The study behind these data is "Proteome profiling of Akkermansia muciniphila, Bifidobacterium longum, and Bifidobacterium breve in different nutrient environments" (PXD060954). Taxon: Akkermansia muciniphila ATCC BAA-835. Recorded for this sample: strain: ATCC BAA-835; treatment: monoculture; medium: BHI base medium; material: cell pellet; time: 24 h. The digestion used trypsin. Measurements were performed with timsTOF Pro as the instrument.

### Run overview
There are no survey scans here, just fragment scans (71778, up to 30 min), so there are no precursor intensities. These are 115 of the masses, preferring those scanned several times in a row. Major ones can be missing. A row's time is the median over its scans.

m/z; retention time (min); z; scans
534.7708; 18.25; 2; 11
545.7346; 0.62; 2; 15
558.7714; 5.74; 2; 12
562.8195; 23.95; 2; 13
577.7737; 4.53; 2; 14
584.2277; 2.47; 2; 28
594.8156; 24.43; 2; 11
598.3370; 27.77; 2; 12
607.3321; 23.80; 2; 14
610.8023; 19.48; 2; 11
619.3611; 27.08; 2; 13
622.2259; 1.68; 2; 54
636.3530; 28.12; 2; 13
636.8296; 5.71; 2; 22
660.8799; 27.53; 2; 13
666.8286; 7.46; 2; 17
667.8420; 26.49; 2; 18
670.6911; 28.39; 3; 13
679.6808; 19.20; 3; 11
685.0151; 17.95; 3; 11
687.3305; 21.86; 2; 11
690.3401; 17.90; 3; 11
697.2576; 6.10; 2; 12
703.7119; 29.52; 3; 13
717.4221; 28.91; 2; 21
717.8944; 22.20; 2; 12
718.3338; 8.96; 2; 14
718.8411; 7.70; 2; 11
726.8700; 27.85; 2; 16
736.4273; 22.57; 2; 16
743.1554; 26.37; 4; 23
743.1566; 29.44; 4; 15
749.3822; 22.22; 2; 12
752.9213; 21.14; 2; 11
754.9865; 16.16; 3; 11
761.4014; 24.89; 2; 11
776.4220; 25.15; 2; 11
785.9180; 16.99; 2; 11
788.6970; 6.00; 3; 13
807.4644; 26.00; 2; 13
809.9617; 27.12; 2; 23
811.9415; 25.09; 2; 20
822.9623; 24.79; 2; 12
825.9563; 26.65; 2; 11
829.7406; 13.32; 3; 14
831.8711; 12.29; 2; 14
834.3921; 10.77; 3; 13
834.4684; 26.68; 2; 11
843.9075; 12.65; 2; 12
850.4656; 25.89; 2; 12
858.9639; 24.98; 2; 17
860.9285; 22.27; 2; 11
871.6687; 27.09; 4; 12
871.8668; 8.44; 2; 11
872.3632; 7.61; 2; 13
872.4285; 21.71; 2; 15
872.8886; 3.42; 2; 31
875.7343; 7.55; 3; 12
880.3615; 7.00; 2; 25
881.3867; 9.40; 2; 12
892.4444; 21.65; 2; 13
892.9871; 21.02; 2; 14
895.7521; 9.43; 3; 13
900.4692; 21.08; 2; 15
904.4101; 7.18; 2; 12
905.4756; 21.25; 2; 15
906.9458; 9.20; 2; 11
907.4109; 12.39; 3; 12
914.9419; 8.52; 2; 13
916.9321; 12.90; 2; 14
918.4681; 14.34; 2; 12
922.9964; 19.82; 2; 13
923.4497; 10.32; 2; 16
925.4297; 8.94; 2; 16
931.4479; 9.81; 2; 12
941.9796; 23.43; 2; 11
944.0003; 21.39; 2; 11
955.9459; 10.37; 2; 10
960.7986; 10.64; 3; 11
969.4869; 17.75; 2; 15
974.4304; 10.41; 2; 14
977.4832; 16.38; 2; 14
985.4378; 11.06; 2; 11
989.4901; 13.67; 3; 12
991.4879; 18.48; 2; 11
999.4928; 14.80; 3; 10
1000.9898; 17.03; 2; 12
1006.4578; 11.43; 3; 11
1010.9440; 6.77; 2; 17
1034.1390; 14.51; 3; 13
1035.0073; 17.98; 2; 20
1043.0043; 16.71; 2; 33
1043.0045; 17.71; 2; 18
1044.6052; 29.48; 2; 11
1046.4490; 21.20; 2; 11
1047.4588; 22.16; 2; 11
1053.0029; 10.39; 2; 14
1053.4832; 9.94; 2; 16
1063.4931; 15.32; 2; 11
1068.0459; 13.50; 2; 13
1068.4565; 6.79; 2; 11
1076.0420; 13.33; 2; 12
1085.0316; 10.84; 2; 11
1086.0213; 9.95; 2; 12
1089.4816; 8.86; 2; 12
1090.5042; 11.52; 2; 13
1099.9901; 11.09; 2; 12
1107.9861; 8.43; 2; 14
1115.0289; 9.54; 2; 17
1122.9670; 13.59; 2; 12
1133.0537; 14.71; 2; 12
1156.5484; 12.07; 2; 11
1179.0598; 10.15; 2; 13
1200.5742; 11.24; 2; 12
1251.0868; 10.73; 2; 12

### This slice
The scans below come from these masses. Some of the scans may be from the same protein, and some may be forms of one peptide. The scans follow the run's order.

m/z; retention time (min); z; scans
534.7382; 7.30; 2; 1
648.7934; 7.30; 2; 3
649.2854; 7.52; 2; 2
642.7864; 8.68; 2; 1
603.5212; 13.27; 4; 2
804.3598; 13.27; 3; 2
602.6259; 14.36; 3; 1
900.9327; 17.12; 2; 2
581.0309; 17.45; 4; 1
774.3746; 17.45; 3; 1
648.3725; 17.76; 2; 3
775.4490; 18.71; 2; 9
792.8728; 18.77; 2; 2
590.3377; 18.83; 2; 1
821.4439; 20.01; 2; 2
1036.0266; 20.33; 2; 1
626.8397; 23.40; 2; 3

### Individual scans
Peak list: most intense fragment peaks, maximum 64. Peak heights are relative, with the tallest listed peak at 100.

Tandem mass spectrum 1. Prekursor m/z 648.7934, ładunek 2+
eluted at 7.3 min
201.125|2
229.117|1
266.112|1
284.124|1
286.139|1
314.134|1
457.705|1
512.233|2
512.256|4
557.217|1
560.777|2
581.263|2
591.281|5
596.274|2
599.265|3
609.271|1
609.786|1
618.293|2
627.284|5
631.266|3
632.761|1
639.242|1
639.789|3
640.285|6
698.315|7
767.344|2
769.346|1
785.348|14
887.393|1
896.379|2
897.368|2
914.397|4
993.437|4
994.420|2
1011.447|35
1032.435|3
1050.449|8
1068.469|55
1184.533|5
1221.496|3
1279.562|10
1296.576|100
Potential peptides:
#1 DLGPESADNNHK (0.99)
Protein: Ferripyochelin binding protein (Fbp) (Amuc_0768, B2UQ68)
Annotated peaks:
m/z 512.256: y4
m/z 627.284: y5
m/z 698.315: y6
m/z 785.348: y7
m/z 914.397: y8
m/z 457.705: y8^2
m/z 1011.447: y9
m/z 1068.469: y10
m/z 591.281: y11^2
m/z 229.117: b2
m/z 286.139: b3
m/z 512.233: b5
m/z 599.265: b6
m/z 609.271: y5-H2O
m/z 767.344: y7-H2O
m/z 896.379: y8-H2O
m/z 897.368: y8-NH3
m/z 993.437: y9-H2O
m/z 994.420: y9-NH3
m/z 1050.449: y10-H2O
m/z 581.263: b6-H2O
m/z 201.125: a2
m/z 639.789: parent-H2O^2
m/z 640.285: parent-NH3^2
m/z 1296.576: parent
m/z 266.112: int(GPE-H2O)
m/z 284.124: int(GPE)
m/z 314.134: int(PES)

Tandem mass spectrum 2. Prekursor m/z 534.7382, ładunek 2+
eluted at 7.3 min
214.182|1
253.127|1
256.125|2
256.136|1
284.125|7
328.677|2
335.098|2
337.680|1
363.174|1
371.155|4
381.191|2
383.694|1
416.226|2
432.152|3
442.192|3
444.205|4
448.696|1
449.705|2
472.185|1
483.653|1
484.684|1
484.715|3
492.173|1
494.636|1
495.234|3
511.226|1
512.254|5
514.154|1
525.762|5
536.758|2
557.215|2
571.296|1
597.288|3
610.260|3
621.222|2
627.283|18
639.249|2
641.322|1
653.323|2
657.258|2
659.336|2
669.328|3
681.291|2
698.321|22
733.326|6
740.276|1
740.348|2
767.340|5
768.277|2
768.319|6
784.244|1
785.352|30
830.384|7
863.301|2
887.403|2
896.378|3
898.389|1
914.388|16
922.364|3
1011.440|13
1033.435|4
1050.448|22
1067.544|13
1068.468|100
Relative to scan 1, this peptide measures about 228.11 Da lighter. Shared peaks include that scan's y4, y5, y6, y7, y8 and y9. Shifted by that mass: that scan's b5 to 284.125 (b3 here), b6 to 371.155 (b4 here).
Potential peptides:
#1 GPESADNNHK (0.99)
Protein: Ferripyochelin binding protein (Fbp) (Amuc_0768, B2UQ68)
Annotated peaks:
m/z 512.254: y4
m/z 627.283: y5
m/z 698.321: y6
m/z 785.352: y7
m/z 914.388: y8
m/z 1011.440: y9
m/z 284.125: b3
m/z 371.155: b4
m/z 442.192: b5
m/z 557.215: b6
m/z 922.364: b9
m/z 381.191: y3-NH3
m/z 495.234: y4-NH3
m/z 610.260: y5-NH3
m/z 681.291: y6-NH3
m/z 767.340: y7-H2O
m/z 768.319: y7-NH3
m/z 896.378: y8-H2O
m/z 448.696: y8-H2O^2
m/z 768.277: b8-NH3
m/z 256.125: a3
m/z 1068.468: parent

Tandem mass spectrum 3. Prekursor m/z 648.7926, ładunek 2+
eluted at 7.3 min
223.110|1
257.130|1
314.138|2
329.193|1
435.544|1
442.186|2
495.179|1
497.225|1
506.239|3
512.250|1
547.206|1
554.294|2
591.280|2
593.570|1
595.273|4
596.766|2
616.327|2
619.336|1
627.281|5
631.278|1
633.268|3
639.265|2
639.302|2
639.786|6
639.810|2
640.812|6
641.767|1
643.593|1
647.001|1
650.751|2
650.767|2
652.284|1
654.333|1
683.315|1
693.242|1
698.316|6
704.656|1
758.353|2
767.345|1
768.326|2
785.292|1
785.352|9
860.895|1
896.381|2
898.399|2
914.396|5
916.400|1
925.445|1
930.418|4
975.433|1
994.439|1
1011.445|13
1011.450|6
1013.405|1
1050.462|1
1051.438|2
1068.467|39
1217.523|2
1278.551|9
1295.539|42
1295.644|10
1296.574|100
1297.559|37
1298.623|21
Same precursor as scan 1 and at about the same time. Recurring here: scan 1's y4, y5, y6, y7, y8, y9, y10 and y11^2.
Potential peptides:
#1 DLGPESADNNHK (0.99)
Protein: Ferripyochelin binding protein (Fbp) (Amuc_0768, B2UQ68)
Annotated peaks:
m/z 512.250: y4
m/z 627.281: y5
m/z 698.316: y6
m/z 785.352: y7
m/z 914.396: y8
m/z 1011.450: y9
m/z 1068.467: y10
m/z 591.280: y11^2
m/z 1013.405: b10
m/z 767.345: y7-H2O
m/z 768.326: y7-NH3
m/z 896.381: y8-H2O
m/z 497.225: y9-H2O^2
m/z 1050.462: y10-H2O
m/z 1051.438: y10-NH3
m/z 652.284: b7-H2O
m/z 639.786: parent-H2O^2
m/z 1296.574: parent

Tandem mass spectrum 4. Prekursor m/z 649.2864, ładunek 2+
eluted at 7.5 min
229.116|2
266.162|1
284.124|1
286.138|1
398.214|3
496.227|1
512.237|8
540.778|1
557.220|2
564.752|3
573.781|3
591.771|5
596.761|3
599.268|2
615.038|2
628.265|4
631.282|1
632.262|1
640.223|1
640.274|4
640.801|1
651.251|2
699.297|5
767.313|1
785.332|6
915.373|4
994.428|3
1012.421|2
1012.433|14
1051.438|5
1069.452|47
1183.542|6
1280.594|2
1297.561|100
Compared with scan 1, the neutral mass is about 0.99 Da heavier. Shared peaks include that scan's b2, b3, b5 and b6. Moved by the same mass: that scan's y5 to 628.265, y6 to 699.297, y8 to 915.373, y9 to 1012.433, y10 to 1069.452.
Potential peptides:
#1 DLGPESADN(deam)NHK (0.90)
#2 DLGPESADNN(deam)HK (0.05)
Positional isomers that this scan does not fully resolve.
Protein: Ferripyochelin binding protein (Fbp) (Amuc_0768, B2UQ68)
Annotated peaks under the best match:
m/z 398.214: y3
m/z 628.265: y5
m/z 699.297: y6
m/z 915.373: y8
m/z 1012.433: y9
m/z 1069.452: y10
m/z 591.771: y11^2
m/z 229.116: b2
m/z 286.138: b3
m/z 512.237: b5
m/z 599.268: b6
m/z 785.332: b8
m/z 266.162: y2-H2O
m/z 994.428: y9-H2O
m/z 1051.438: y10-H2O
m/z 767.313: b8-H2O
m/z 640.274: parent-H2O^2
m/z 1297.561: parent
m/z 284.124: int(GPE)

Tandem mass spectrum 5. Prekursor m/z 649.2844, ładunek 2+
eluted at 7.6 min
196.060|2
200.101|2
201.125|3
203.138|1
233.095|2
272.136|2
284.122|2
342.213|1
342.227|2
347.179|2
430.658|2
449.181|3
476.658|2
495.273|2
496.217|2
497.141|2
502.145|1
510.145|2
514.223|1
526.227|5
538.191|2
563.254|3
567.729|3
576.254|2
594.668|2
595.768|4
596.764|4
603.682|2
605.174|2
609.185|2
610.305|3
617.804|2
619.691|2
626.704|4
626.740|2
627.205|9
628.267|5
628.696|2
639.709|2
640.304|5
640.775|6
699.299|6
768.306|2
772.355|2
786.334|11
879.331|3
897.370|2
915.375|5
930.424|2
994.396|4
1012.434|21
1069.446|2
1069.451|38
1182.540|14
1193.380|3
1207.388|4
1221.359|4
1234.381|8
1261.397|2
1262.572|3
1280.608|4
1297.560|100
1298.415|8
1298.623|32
Potential peptides:
#1 DLGPESADN(deam)NHK (0.20)
#2 DLGPESADNN(deam)HK (0.15)
#3 anything else (0.65)
Positional isomers that this scan does not fully resolve.
Protein: Ferripyochelin binding protein (Fbp) (Amuc_0768, B2UQ68), if the peptide is right
Annotated peaks under the best match:
m/z 628.267: y5
m/z 699.299: y6
m/z 786.334: y7
m/z 915.375: y8
m/z 1012.434: y9
m/z 1069.451: y10
m/z 1182.540: y11
m/z 496.217: y4-NH3
m/z 897.370: y8-H2O
m/z 449.181: y8-H2O^2
m/z 526.227: y10-H2O^2
m/z 567.729: b11-NH3^2
m/z 201.125: a2
m/z 640.775: parent-NH3^2
m/z 1297.560: parent
m/z 284.122: int(GPE)

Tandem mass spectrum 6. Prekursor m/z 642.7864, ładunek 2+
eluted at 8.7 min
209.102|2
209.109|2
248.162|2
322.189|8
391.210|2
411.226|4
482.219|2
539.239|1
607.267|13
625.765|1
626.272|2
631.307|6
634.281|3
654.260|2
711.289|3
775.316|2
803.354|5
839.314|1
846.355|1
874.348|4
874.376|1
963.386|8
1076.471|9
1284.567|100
Potential peptides:
#1 AHLC(cam)GDGYYTK (0.99)
Protein: TDP-4-keto-6-deoxy-D-glucose transaminase (Amuc_0501, B2UNW9)
Annotated peaks:
m/z 248.162: y2
m/z 411.226: y3
m/z 631.307: y5
m/z 803.354: y7
m/z 963.386: y8
m/z 1076.471: y9
m/z 607.267: y10^2
m/z 209.102: b2
m/z 322.189: b3
m/z 482.219: b4
m/z 539.239: b5
m/z 654.260: b6
m/z 711.289: b7
m/z 874.348: b8
m/z 626.272: a6
m/z 846.355: a8
m/z 634.281: parent-NH3^2
m/z 1284.567: parent

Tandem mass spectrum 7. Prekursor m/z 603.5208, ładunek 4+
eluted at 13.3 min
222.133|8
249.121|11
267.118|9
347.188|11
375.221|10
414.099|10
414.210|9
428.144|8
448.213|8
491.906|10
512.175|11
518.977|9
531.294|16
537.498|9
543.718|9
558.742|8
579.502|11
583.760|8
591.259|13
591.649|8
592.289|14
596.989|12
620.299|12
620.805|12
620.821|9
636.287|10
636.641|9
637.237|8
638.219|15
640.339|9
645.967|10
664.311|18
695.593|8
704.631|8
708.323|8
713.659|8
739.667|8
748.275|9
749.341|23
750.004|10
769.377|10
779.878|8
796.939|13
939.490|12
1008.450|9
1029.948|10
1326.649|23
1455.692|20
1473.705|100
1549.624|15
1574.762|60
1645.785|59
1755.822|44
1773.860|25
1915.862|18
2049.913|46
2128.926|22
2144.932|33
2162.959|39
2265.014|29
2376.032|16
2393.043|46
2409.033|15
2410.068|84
Potential peptides:
#1 FTNDC(cam)QATFSHYGLEHQVEK (0.99)
Protein: Putative cell division protein ftsQ (ftsQ, D2N2G8)
Annotated peaks:
m/z 375.221: y3
m/z 640.339: y5
m/z 769.377: y6
m/z 939.490: y8
m/z 620.299: y10^2
m/z 1326.649: y11
m/z 1473.705: y12
m/z 491.906: y12^3
m/z 1574.762: y13
m/z 1645.785: y14
m/z 1773.860: y15
m/z 2162.959: y18
m/z 249.121: b2
m/z 638.219: b5
m/z 1455.692: y12-H2O
m/z 1755.822: y15-H2O
m/z 1915.862: y16-H2O
m/z 2144.932: y18-H2O
m/z 748.275: b6-H2O
m/z 620.805: y10^2+i

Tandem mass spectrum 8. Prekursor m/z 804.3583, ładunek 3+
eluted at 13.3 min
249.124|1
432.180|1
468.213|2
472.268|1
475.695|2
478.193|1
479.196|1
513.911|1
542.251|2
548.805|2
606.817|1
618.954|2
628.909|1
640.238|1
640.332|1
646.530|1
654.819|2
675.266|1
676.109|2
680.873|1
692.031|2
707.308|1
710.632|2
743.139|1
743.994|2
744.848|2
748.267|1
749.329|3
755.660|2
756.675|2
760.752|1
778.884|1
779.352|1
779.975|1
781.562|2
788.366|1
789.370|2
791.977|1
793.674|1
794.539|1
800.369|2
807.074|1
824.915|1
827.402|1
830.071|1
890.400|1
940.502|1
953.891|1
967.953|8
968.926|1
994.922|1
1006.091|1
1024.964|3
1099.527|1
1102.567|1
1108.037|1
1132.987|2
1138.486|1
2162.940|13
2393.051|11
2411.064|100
Same neutral mass as scan 7, in a different charge state and at about the same time. Recurring here: scan 7's b2, y5 and y18.
Potential peptides:
#1 FTNDC(cam)QATFSHYGLEHQVEK (0.90)
Protein: Putative cell division protein ftsQ (ftsQ, D2N2G8)
Annotated peaks:
m/z 640.332: y5
m/z 1102.567: y9
m/z 1024.964: y17^2
m/z 2162.940: y18
m/z 249.124: b2
m/z 478.193: b4
m/z 1132.987: b19^2
m/z 654.819: y11-H2O^2
m/z 778.884: y13-H2O^2
m/z 748.267: b6-H2O
m/z 2411.064: parent

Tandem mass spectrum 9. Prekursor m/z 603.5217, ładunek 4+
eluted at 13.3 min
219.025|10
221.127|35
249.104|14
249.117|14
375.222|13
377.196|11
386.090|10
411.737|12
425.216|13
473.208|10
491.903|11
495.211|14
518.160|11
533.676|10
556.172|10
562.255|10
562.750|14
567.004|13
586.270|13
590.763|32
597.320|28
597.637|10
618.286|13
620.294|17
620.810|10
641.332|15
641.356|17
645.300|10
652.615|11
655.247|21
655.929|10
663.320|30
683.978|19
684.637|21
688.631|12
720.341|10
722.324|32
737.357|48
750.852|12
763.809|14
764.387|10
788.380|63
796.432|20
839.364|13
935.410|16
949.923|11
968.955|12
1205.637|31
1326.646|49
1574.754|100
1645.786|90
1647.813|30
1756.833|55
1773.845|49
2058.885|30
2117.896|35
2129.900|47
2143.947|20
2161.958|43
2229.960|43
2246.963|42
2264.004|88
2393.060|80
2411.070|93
The same precursor as scan 7 and at about the same time. Recurring here: that scan's y3, y11, y12^3, y13, y14 and y15.
Potential peptides:
#1 FTNDC(cam)QATFSHYGLEHQVEK (0.90)
Protein: Putative cell division protein ftsQ (ftsQ, D2N2G8)
Annotated peaks:
m/z 375.222: y3
m/z 1326.646: y11
m/z 737.357: y12^2
m/z 491.903: y12^3
m/z 1574.754: y13
m/z 1645.786: y14
m/z 1773.845: y15
m/z 645.300: y16^3
m/z 2264.004: y19
m/z 1756.833: y15-NH3
m/z 2117.896: b18-H2O
m/z 2246.963: b19-H2O
m/z 221.127: a2
m/z 2411.070: parent

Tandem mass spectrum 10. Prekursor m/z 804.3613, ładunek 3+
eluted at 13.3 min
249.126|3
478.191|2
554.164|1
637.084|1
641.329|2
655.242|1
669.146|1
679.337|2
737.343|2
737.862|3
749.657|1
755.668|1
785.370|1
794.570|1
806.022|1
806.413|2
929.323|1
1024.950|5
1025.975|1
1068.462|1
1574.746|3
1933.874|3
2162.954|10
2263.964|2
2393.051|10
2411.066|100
The same neutral mass as scan 9, at another charge and at about the same time. Recurring here: that scan's y12^2, y13 and y19.
Potential peptides:
#1 FTNDC(cam)QATFSHYGLEHQVEK (0.90)
Protein: Putative cell division protein ftsQ (ftsQ, D2N2G8)
Annotated peaks:
m/z 737.343: y12^2
m/z 1574.746: y13
m/z 1933.874: y16
m/z 1024.950: y17^2
m/z 2162.954: y18
m/z 2263.964: y19
m/z 249.126: b2
m/z 478.191: b4
m/z 1068.462: b18^2
m/z 2411.066: parent

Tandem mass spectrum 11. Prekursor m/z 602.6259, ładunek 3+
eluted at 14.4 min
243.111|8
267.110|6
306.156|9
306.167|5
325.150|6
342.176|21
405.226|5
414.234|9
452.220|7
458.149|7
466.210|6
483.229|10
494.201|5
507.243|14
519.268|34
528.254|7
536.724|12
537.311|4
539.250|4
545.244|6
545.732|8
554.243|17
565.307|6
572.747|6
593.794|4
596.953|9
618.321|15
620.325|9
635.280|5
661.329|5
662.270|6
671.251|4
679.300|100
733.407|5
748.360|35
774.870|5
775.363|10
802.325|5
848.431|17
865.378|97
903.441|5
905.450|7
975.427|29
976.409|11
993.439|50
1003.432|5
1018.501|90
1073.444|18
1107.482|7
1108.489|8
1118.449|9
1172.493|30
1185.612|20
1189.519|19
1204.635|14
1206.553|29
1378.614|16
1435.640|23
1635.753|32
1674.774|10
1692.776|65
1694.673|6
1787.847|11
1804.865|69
Potential peptides:
#1 LGSIGHLGC(cam)YSFHETK (0.99)
Protein: TDP-4-keto-6-deoxy-D-glucose transaminase (Amuc_0501, B2UNW9)
Annotated peaks:
m/z 661.329: y5
m/z 748.360: y6
m/z 1378.614: y11
m/z 1435.640: y12
m/z 774.870: y13^2
m/z 1635.753: y14
m/z 1692.776: y15
m/z 565.307: b6
m/z 1674.774: y15-H2O
m/z 537.311: a6
m/z 596.953: parent-NH3^3

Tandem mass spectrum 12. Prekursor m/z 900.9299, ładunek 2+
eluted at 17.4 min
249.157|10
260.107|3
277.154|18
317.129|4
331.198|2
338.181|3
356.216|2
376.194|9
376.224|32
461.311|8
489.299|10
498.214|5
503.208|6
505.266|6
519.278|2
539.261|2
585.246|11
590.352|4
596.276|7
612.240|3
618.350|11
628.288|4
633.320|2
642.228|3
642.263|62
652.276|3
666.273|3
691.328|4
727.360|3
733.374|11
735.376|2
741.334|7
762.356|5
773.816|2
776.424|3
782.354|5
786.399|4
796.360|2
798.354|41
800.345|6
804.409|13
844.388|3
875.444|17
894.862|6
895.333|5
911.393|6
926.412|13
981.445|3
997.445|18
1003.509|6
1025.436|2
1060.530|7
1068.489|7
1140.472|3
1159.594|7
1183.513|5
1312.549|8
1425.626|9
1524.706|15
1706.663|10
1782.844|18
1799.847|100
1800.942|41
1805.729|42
Potential peptides:
#1 LYVIEDAAQGVGSC(cam)YR (0.99)
Protein: TDP-4-keto-6-deoxy-D-glucose transaminase (Amuc_0501, B2UNW9)
Annotated peaks:
m/z 338.181: y2
m/z 498.214: y3
m/z 585.246: y4
m/z 642.263: y5
m/z 741.334: y6
m/z 798.354: y7
m/z 926.412: y8
m/z 997.445: y9
m/z 1068.489: y10
m/z 1183.513: y11
m/z 1312.549: y12
m/z 1425.626: y13
m/z 1524.706: y14
m/z 844.388: y15^2
m/z 277.154: b2
m/z 376.224: b3
m/z 489.299: b4
m/z 618.350: b5
m/z 733.374: b6
m/z 804.409: b7
m/z 875.444: b8
m/z 1003.509: b9
m/z 1060.530: b10
m/z 1159.594: b11
m/z 786.399: b7-H2O
m/z 249.157: a2
m/z 461.311: a4
m/z 590.352: a5
m/z 505.266: int(YVIE)

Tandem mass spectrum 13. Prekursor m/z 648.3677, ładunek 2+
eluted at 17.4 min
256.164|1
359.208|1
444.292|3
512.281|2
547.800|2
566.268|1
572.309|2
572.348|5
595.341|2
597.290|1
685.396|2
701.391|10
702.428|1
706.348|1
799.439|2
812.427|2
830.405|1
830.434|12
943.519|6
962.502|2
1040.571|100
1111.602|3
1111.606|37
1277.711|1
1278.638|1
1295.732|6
Potential peptides:
#1 ALAPLEEQGVLR (0.99)
Protein: TDP-4-keto-6-deoxy-D-glucose transaminase (Amuc_0501, B2UNW9)
Annotated peaks:
m/z 444.292: y4
m/z 572.348: y5
m/z 701.391: y6
m/z 830.434: y7
m/z 943.519: y8
m/z 1040.571: y9
m/z 1111.606: y10
m/z 256.164: b3
m/z 595.341: b6
m/z 812.427: y7-H2O
m/z 512.281: y9-NH3^2
m/z 547.800: y10-NH3^2
m/z 1295.732: parent
Probably mixed in: SFVYNLNVPSR, 2+, precursor 648.34. Ions: y5 572.309, y6 685.396, y7 799.439, y8 962.502

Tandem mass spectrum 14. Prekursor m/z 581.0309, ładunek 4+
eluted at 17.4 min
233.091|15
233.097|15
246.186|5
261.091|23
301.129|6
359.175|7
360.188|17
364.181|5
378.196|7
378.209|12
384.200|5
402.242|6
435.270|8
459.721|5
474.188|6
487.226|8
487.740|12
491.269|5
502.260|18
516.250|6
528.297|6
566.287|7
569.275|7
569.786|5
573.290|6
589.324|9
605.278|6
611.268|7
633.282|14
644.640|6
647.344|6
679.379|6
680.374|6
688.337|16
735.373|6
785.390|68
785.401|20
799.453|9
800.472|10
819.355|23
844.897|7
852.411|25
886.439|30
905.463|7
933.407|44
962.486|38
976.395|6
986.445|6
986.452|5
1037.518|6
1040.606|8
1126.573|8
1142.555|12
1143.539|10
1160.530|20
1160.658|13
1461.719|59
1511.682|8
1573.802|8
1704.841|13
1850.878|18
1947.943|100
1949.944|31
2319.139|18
Potential peptides:
#1 MEIPFNQPHQHGPELDYIR (0.99)
Protein: TDP-4-keto-6-deoxy-D-glucose transaminase (Amuc_0501, B2UNW9)
Annotated peaks:
m/z 566.287: y4
m/z 679.379: y5
m/z 905.463: y7
m/z 962.486: y8
m/z 1461.719: y12
m/z 852.411: y14^2
m/z 1850.878: y15
m/z 1947.943: y16
m/z 487.740: y16^4
m/z 261.091: b2
m/z 233.097: a2
m/z 487.226: int(PFNQ)
Probably mixed in: LYTPWTPER, 2+, precursor 581.80. Ions: y4 502.260, y5 688.337, y6 785.390, y7 886.439

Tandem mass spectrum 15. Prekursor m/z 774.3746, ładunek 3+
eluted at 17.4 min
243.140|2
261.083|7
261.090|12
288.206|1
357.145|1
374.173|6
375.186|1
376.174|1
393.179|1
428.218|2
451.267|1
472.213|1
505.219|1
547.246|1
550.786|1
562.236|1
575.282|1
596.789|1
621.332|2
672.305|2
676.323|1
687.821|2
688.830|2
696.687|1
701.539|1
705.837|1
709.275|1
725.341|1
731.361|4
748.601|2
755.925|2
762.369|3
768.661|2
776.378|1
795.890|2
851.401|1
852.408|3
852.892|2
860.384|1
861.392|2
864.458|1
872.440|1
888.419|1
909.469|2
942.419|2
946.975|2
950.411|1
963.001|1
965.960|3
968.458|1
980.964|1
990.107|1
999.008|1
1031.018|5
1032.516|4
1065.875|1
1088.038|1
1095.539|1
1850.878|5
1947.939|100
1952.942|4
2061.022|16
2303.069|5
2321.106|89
The same neutral mass as scan 14, at another charge and at about the same time. Shared peaks include that scan's b2, y14^2, y15 and y16.
Potential peptides:
#1 MEIPFNQPHQHGPELDYIR (0.90)
Protein: TDP-4-keto-6-deoxy-D-glucose transaminase (Amuc_0501, B2UNW9)
Annotated peaks:
m/z 288.206: y2
m/z 451.267: y3
m/z 731.361: y12^2
m/z 852.408: y14^2
m/z 1850.878: y15
m/z 1947.939: y16
m/z 2061.022: y17
m/z 1031.018: y17^2
m/z 1095.539: y18^2
m/z 261.090: b2
m/z 374.173: b3
m/z 860.384: b7
m/z 965.960: y16-NH3^2
m/z 2321.106: parent

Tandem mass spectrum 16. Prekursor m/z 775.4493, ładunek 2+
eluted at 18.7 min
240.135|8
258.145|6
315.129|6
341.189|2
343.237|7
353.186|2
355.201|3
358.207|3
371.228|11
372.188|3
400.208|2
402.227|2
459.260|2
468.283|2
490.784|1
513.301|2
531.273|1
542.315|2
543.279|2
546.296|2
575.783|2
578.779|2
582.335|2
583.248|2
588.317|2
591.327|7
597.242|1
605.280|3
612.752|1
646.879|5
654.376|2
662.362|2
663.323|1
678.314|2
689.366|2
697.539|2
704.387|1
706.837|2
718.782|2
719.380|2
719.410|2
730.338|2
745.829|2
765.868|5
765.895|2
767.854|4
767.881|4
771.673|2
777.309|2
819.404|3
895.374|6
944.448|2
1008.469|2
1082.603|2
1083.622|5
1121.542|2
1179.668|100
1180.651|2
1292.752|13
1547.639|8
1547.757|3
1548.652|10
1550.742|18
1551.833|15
Potential peptides:
#1 GTVIPPNSLVLGSPAK (0.90)
Protein: Ferripyochelin binding protein (Fbp) (Amuc_0768, B2UQ68)
Annotated peaks:
m/z 402.227: y4
m/z 459.260: y5
m/z 1082.603: y11
m/z 1179.668: y12
m/z 1292.752: y13
m/z 646.879: y13^2
m/z 258.145: b3
m/z 371.228: b4
m/z 468.283: b5
m/z 654.376: y7-NH3
m/z 240.135: b3-H2O
m/z 662.362: b7-NH3
Probably mixed in: GAGEILLTSMDADGAK, 2+, precursor 774.88. Ions: b4 315.129, y9 895.374, y10 1008.469, y11 1121.542

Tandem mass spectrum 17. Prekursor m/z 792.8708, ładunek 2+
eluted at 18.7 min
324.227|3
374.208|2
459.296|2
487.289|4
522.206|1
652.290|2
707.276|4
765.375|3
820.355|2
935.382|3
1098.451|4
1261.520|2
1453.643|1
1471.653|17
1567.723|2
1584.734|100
Potential peptides:
#1 LPLYYDLGEEGC(cam)R (0.99)
Protein: TDP-4-keto-6-deoxy-D-glucose transaminase (Amuc_0501, B2UNW9)
Annotated peaks:
m/z 707.276: y6
m/z 820.355: y7
m/z 935.382: y8
m/z 1098.451: y9
m/z 1261.520: y10
m/z 1471.653: y12
m/z 324.227: b3
m/z 487.289: b4
m/z 765.375: b6
m/z 1453.643: y12-H2O
m/z 459.296: a4
m/z 1584.734: parent
m/z 374.208: int(PLY)

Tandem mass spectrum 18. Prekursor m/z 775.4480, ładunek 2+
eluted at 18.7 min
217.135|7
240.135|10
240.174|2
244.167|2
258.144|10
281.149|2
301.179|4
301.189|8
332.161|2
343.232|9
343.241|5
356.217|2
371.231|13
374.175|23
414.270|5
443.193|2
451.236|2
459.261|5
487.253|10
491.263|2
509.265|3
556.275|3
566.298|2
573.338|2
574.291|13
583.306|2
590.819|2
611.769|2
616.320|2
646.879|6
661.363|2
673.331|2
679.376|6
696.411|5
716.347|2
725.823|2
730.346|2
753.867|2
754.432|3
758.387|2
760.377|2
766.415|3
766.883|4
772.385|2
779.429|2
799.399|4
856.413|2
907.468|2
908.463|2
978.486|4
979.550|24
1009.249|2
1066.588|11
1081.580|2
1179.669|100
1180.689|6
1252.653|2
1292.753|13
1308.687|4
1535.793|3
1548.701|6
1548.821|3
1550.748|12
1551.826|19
The same precursor as scan 16 and at about the same time. Recurring here: scan 16's b3, b4, y5, y12, y13 and y13^2.
Potential peptides:
#1 GTVIPPNSLVLGSPAK (0.90)
Protein: Ferripyochelin binding protein (Fbp) (Amuc_0768, B2UQ68)
Annotated peaks:
m/z 459.261: y5
m/z 1179.669: y12
m/z 1292.753: y13
m/z 646.879: y13^2
m/z 696.411: y14^2
m/z 258.144: b3
m/z 371.231: b4
m/z 679.376: b7
m/z 766.415: b8
m/z 240.135: b3-H2O
m/z 661.363: b7-H2O
m/z 343.232: a4

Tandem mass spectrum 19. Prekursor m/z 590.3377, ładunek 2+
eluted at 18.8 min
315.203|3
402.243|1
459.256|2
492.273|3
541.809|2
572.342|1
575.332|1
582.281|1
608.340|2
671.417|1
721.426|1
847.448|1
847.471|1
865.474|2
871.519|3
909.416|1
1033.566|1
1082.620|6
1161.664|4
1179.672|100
Potential peptides:
#1 PPNSLVLGSPAK (0.99)
Protein: Ferripyochelin binding protein (Fbp) (Amuc_0768, B2UQ68)
Annotated peaks:
m/z 315.203: y3
m/z 459.256: y5
m/z 572.342: y6
m/z 671.417: y7
m/z 871.519: y9
m/z 1082.620: y11
m/z 541.809: y11^2
m/z 608.340: b6
m/z 721.426: b7
m/z 865.474: b9
m/z 1033.566: b11
m/z 847.471: b9-H2O
m/z 1179.672: parent

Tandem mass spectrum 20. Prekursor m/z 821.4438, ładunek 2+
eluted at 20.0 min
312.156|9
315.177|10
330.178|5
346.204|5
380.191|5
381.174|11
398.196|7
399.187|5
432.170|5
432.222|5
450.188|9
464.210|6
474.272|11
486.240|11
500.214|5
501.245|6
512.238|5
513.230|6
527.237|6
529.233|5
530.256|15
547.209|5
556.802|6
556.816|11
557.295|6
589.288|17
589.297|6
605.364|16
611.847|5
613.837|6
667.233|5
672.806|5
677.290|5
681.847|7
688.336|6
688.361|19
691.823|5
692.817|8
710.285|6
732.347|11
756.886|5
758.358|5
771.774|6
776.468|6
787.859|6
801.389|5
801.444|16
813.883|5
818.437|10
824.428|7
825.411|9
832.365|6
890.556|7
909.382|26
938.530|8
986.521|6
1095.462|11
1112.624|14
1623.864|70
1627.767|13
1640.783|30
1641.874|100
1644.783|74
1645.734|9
Potential peptides:
#1 QISSNPTLLVDIDAR (0.90)
Protein: Putative cell division protein ftsQ (ftsQ, D2N2G8)
Annotated peaks:
m/z 474.272: y4
m/z 589.297: y5
m/z 688.361: y6
m/z 801.444: y7
m/z 1112.624: y10
m/z 556.816: y10^2
m/z 613.837: y11^2
m/z 530.256: b5
m/z 312.156: b3-NH3
m/z 398.196: b4-H2O
m/z 399.187: b4-NH3
m/z 512.238: b5-H2O
m/z 513.230: b5-NH3
m/z 824.428: b8-NH3
m/z 1641.874: parent

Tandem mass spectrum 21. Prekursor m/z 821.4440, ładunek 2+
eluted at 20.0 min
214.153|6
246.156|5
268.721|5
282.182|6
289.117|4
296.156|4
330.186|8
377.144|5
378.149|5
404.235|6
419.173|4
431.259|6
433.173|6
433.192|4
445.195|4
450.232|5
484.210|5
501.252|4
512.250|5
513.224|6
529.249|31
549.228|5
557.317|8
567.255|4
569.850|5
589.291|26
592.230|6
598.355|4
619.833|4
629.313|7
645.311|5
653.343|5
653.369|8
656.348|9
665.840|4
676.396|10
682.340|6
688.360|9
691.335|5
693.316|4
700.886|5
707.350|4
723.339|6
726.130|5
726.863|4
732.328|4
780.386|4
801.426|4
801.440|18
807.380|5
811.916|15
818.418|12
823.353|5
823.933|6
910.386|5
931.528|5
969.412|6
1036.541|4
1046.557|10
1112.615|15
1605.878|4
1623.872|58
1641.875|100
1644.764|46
The same precursor as scan 20 and at about the same time. Recurring here: that scan's y5, y6, y7 and y10.
Potential peptides:
#1 QISSNPTLLVDIDAR (0.90)
Protein: Putative cell division protein ftsQ (ftsQ, D2N2G8)
Annotated peaks:
m/z 246.156: y2
m/z 589.291: y5
m/z 688.360: y6
m/z 801.440: y7
m/z 1112.615: y10
m/z 700.886: y13^2
m/z 512.250: b5-H2O
m/z 513.224: b5-NH3
m/z 214.153: a2
m/z 1641.875: parent

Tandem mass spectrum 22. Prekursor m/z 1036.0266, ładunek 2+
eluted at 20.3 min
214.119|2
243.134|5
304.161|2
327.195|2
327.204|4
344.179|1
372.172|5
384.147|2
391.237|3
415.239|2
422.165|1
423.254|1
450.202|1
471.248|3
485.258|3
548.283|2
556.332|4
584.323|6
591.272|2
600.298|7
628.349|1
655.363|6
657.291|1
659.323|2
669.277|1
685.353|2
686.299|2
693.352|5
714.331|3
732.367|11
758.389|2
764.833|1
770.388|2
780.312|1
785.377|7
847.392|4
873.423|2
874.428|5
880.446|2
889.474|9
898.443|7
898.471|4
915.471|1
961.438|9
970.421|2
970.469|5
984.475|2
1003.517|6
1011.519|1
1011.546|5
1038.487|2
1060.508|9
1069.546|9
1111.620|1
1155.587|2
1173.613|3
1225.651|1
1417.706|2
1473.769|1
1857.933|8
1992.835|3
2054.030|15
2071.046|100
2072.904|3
Potential peptides:
#1 NVISGEGGALLVNDPSLMER (0.99)
Protein: TDP-4-keto-6-deoxy-D-glucose transaminase (Amuc_0501, B2UNW9)
Annotated peaks:
m/z 304.161: y2
m/z 548.283: y4
m/z 732.367: y6
m/z 847.392: y7
m/z 961.438: y8
m/z 1060.508: y9
m/z 1173.613: y10
m/z 1857.933: y18
m/z 214.119: b2
m/z 327.204: b3
m/z 471.248: b5
m/z 600.298: b6
m/z 714.331: b8
m/z 785.377: b9
m/z 898.471: b10
m/z 1011.546: b11
m/z 1155.587: y10-H2O
m/z 880.446: b10-H2O
m/z 2071.046: parent
Probably mixed in: IEELVADEAVNPVSTNPFK, 2+, precursor 1036.53. Ions: b2 243.134, b4 485.258, b6 655.363, y6 693.352, b7 770.388, y8 889.474, b9 970.469, y9 1003.517, b10 1069.546

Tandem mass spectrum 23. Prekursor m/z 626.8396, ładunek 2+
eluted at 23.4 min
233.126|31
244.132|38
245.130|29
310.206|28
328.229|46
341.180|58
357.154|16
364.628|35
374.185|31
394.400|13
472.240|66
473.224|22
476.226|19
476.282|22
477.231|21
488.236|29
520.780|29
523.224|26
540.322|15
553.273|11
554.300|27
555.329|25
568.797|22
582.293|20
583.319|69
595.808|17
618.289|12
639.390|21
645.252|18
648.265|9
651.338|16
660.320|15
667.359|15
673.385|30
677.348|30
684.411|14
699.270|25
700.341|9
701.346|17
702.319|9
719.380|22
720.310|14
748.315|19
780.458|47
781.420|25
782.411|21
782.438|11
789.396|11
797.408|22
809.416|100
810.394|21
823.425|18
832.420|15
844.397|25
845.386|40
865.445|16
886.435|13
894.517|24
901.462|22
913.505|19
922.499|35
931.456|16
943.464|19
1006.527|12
Potential peptides: no reliable match

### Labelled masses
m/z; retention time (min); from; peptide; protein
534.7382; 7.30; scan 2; GPESADNNHK; Ferripyochelin binding protein (Fbp) (B2UQ68)
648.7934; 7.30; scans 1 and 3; DLGPESADNNHK; Ferripyochelin binding protein (Fbp) (B2UQ68)
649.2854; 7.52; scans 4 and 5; DLGPESADN(deam)NHK (site uncertain); Ferripyochelin binding protein (Fbp) (B2UQ68)
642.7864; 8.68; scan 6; AHLC(cam)GDGYYTK; TDP-4-keto-6-deoxy-D-glucose transaminase (B2UNW9)
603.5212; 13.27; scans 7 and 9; FTNDC(cam)QATFSHYGLEHQVEK; ftsQ
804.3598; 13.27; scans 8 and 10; FTNDC(cam)QATFSHYGLEHQVEK; ftsQ
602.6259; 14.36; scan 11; LGSIGHLGC(cam)YSFHETK; TDP-4-keto-6-deoxy-D-glucose transaminase (B2UNW9)
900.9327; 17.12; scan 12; LYVIEDAAQGVGSC(cam)YR; TDP-4-keto-6-deoxy-D-glucose transaminase (B2UNW9)
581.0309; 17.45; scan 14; MEIPFNQPHQHGPELDYIR; TDP-4-keto-6-deoxy-D-glucose transaminase (B2UNW9)
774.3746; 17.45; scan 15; MEIPFNQPHQHGPELDYIR; TDP-4-keto-6-deoxy-D-glucose transaminase (B2UNW9)
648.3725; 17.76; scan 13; ALAPLEEQGVLR; TDP-4-keto-6-deoxy-D-glucose transaminase (B2UNW9)
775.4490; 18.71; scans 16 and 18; GTVIPPNSLVLGSPAK; Ferripyochelin binding protein (Fbp) (B2UQ68)
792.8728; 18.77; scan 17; LPLYYDLGEEGC(cam)R; TDP-4-keto-6-deoxy-D-glucose transaminase (B2UNW9)
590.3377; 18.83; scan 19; PPNSLVLGSPAK; Ferripyochelin binding protein (Fbp) (B2UQ68)
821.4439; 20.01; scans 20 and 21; QISSNPTLLVDIDAR; ftsQ
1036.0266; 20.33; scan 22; NVISGEGGALLVNDPSLMER; TDP-4-keto-6-deoxy-D-glucose transaminase (B2UNW9)
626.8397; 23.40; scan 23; unknown; -

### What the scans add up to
- Scans 1, 2, 3, 4, 16, 18 and 19: 4 peptides of Ferripyochelin binding protein (Fbp) (Amuc_0768, B2UQ68). These scans cover residues 127-142 and 146-157 of its 178 residues. Scan 5 may belong here too.
- Scans 6, 11, 12, 13, 14, 15, 17 and 22: 7 peptides of TDP-4-keto-6-deoxy-D-glucose transaminase (Amuc_0501, B2UNW9). These scans cover residues 1-19, 25-35, 148-163, 167-202, 267-278 and 353-365 of its 379 residues.
- Scans 7, 8, 9, 10, 20 and 21: 2 peptides of Putative cell division protein ftsQ (ftsQ, D2N2G8). These scans cover residues 146-160 and 265-284 of its 329 residues.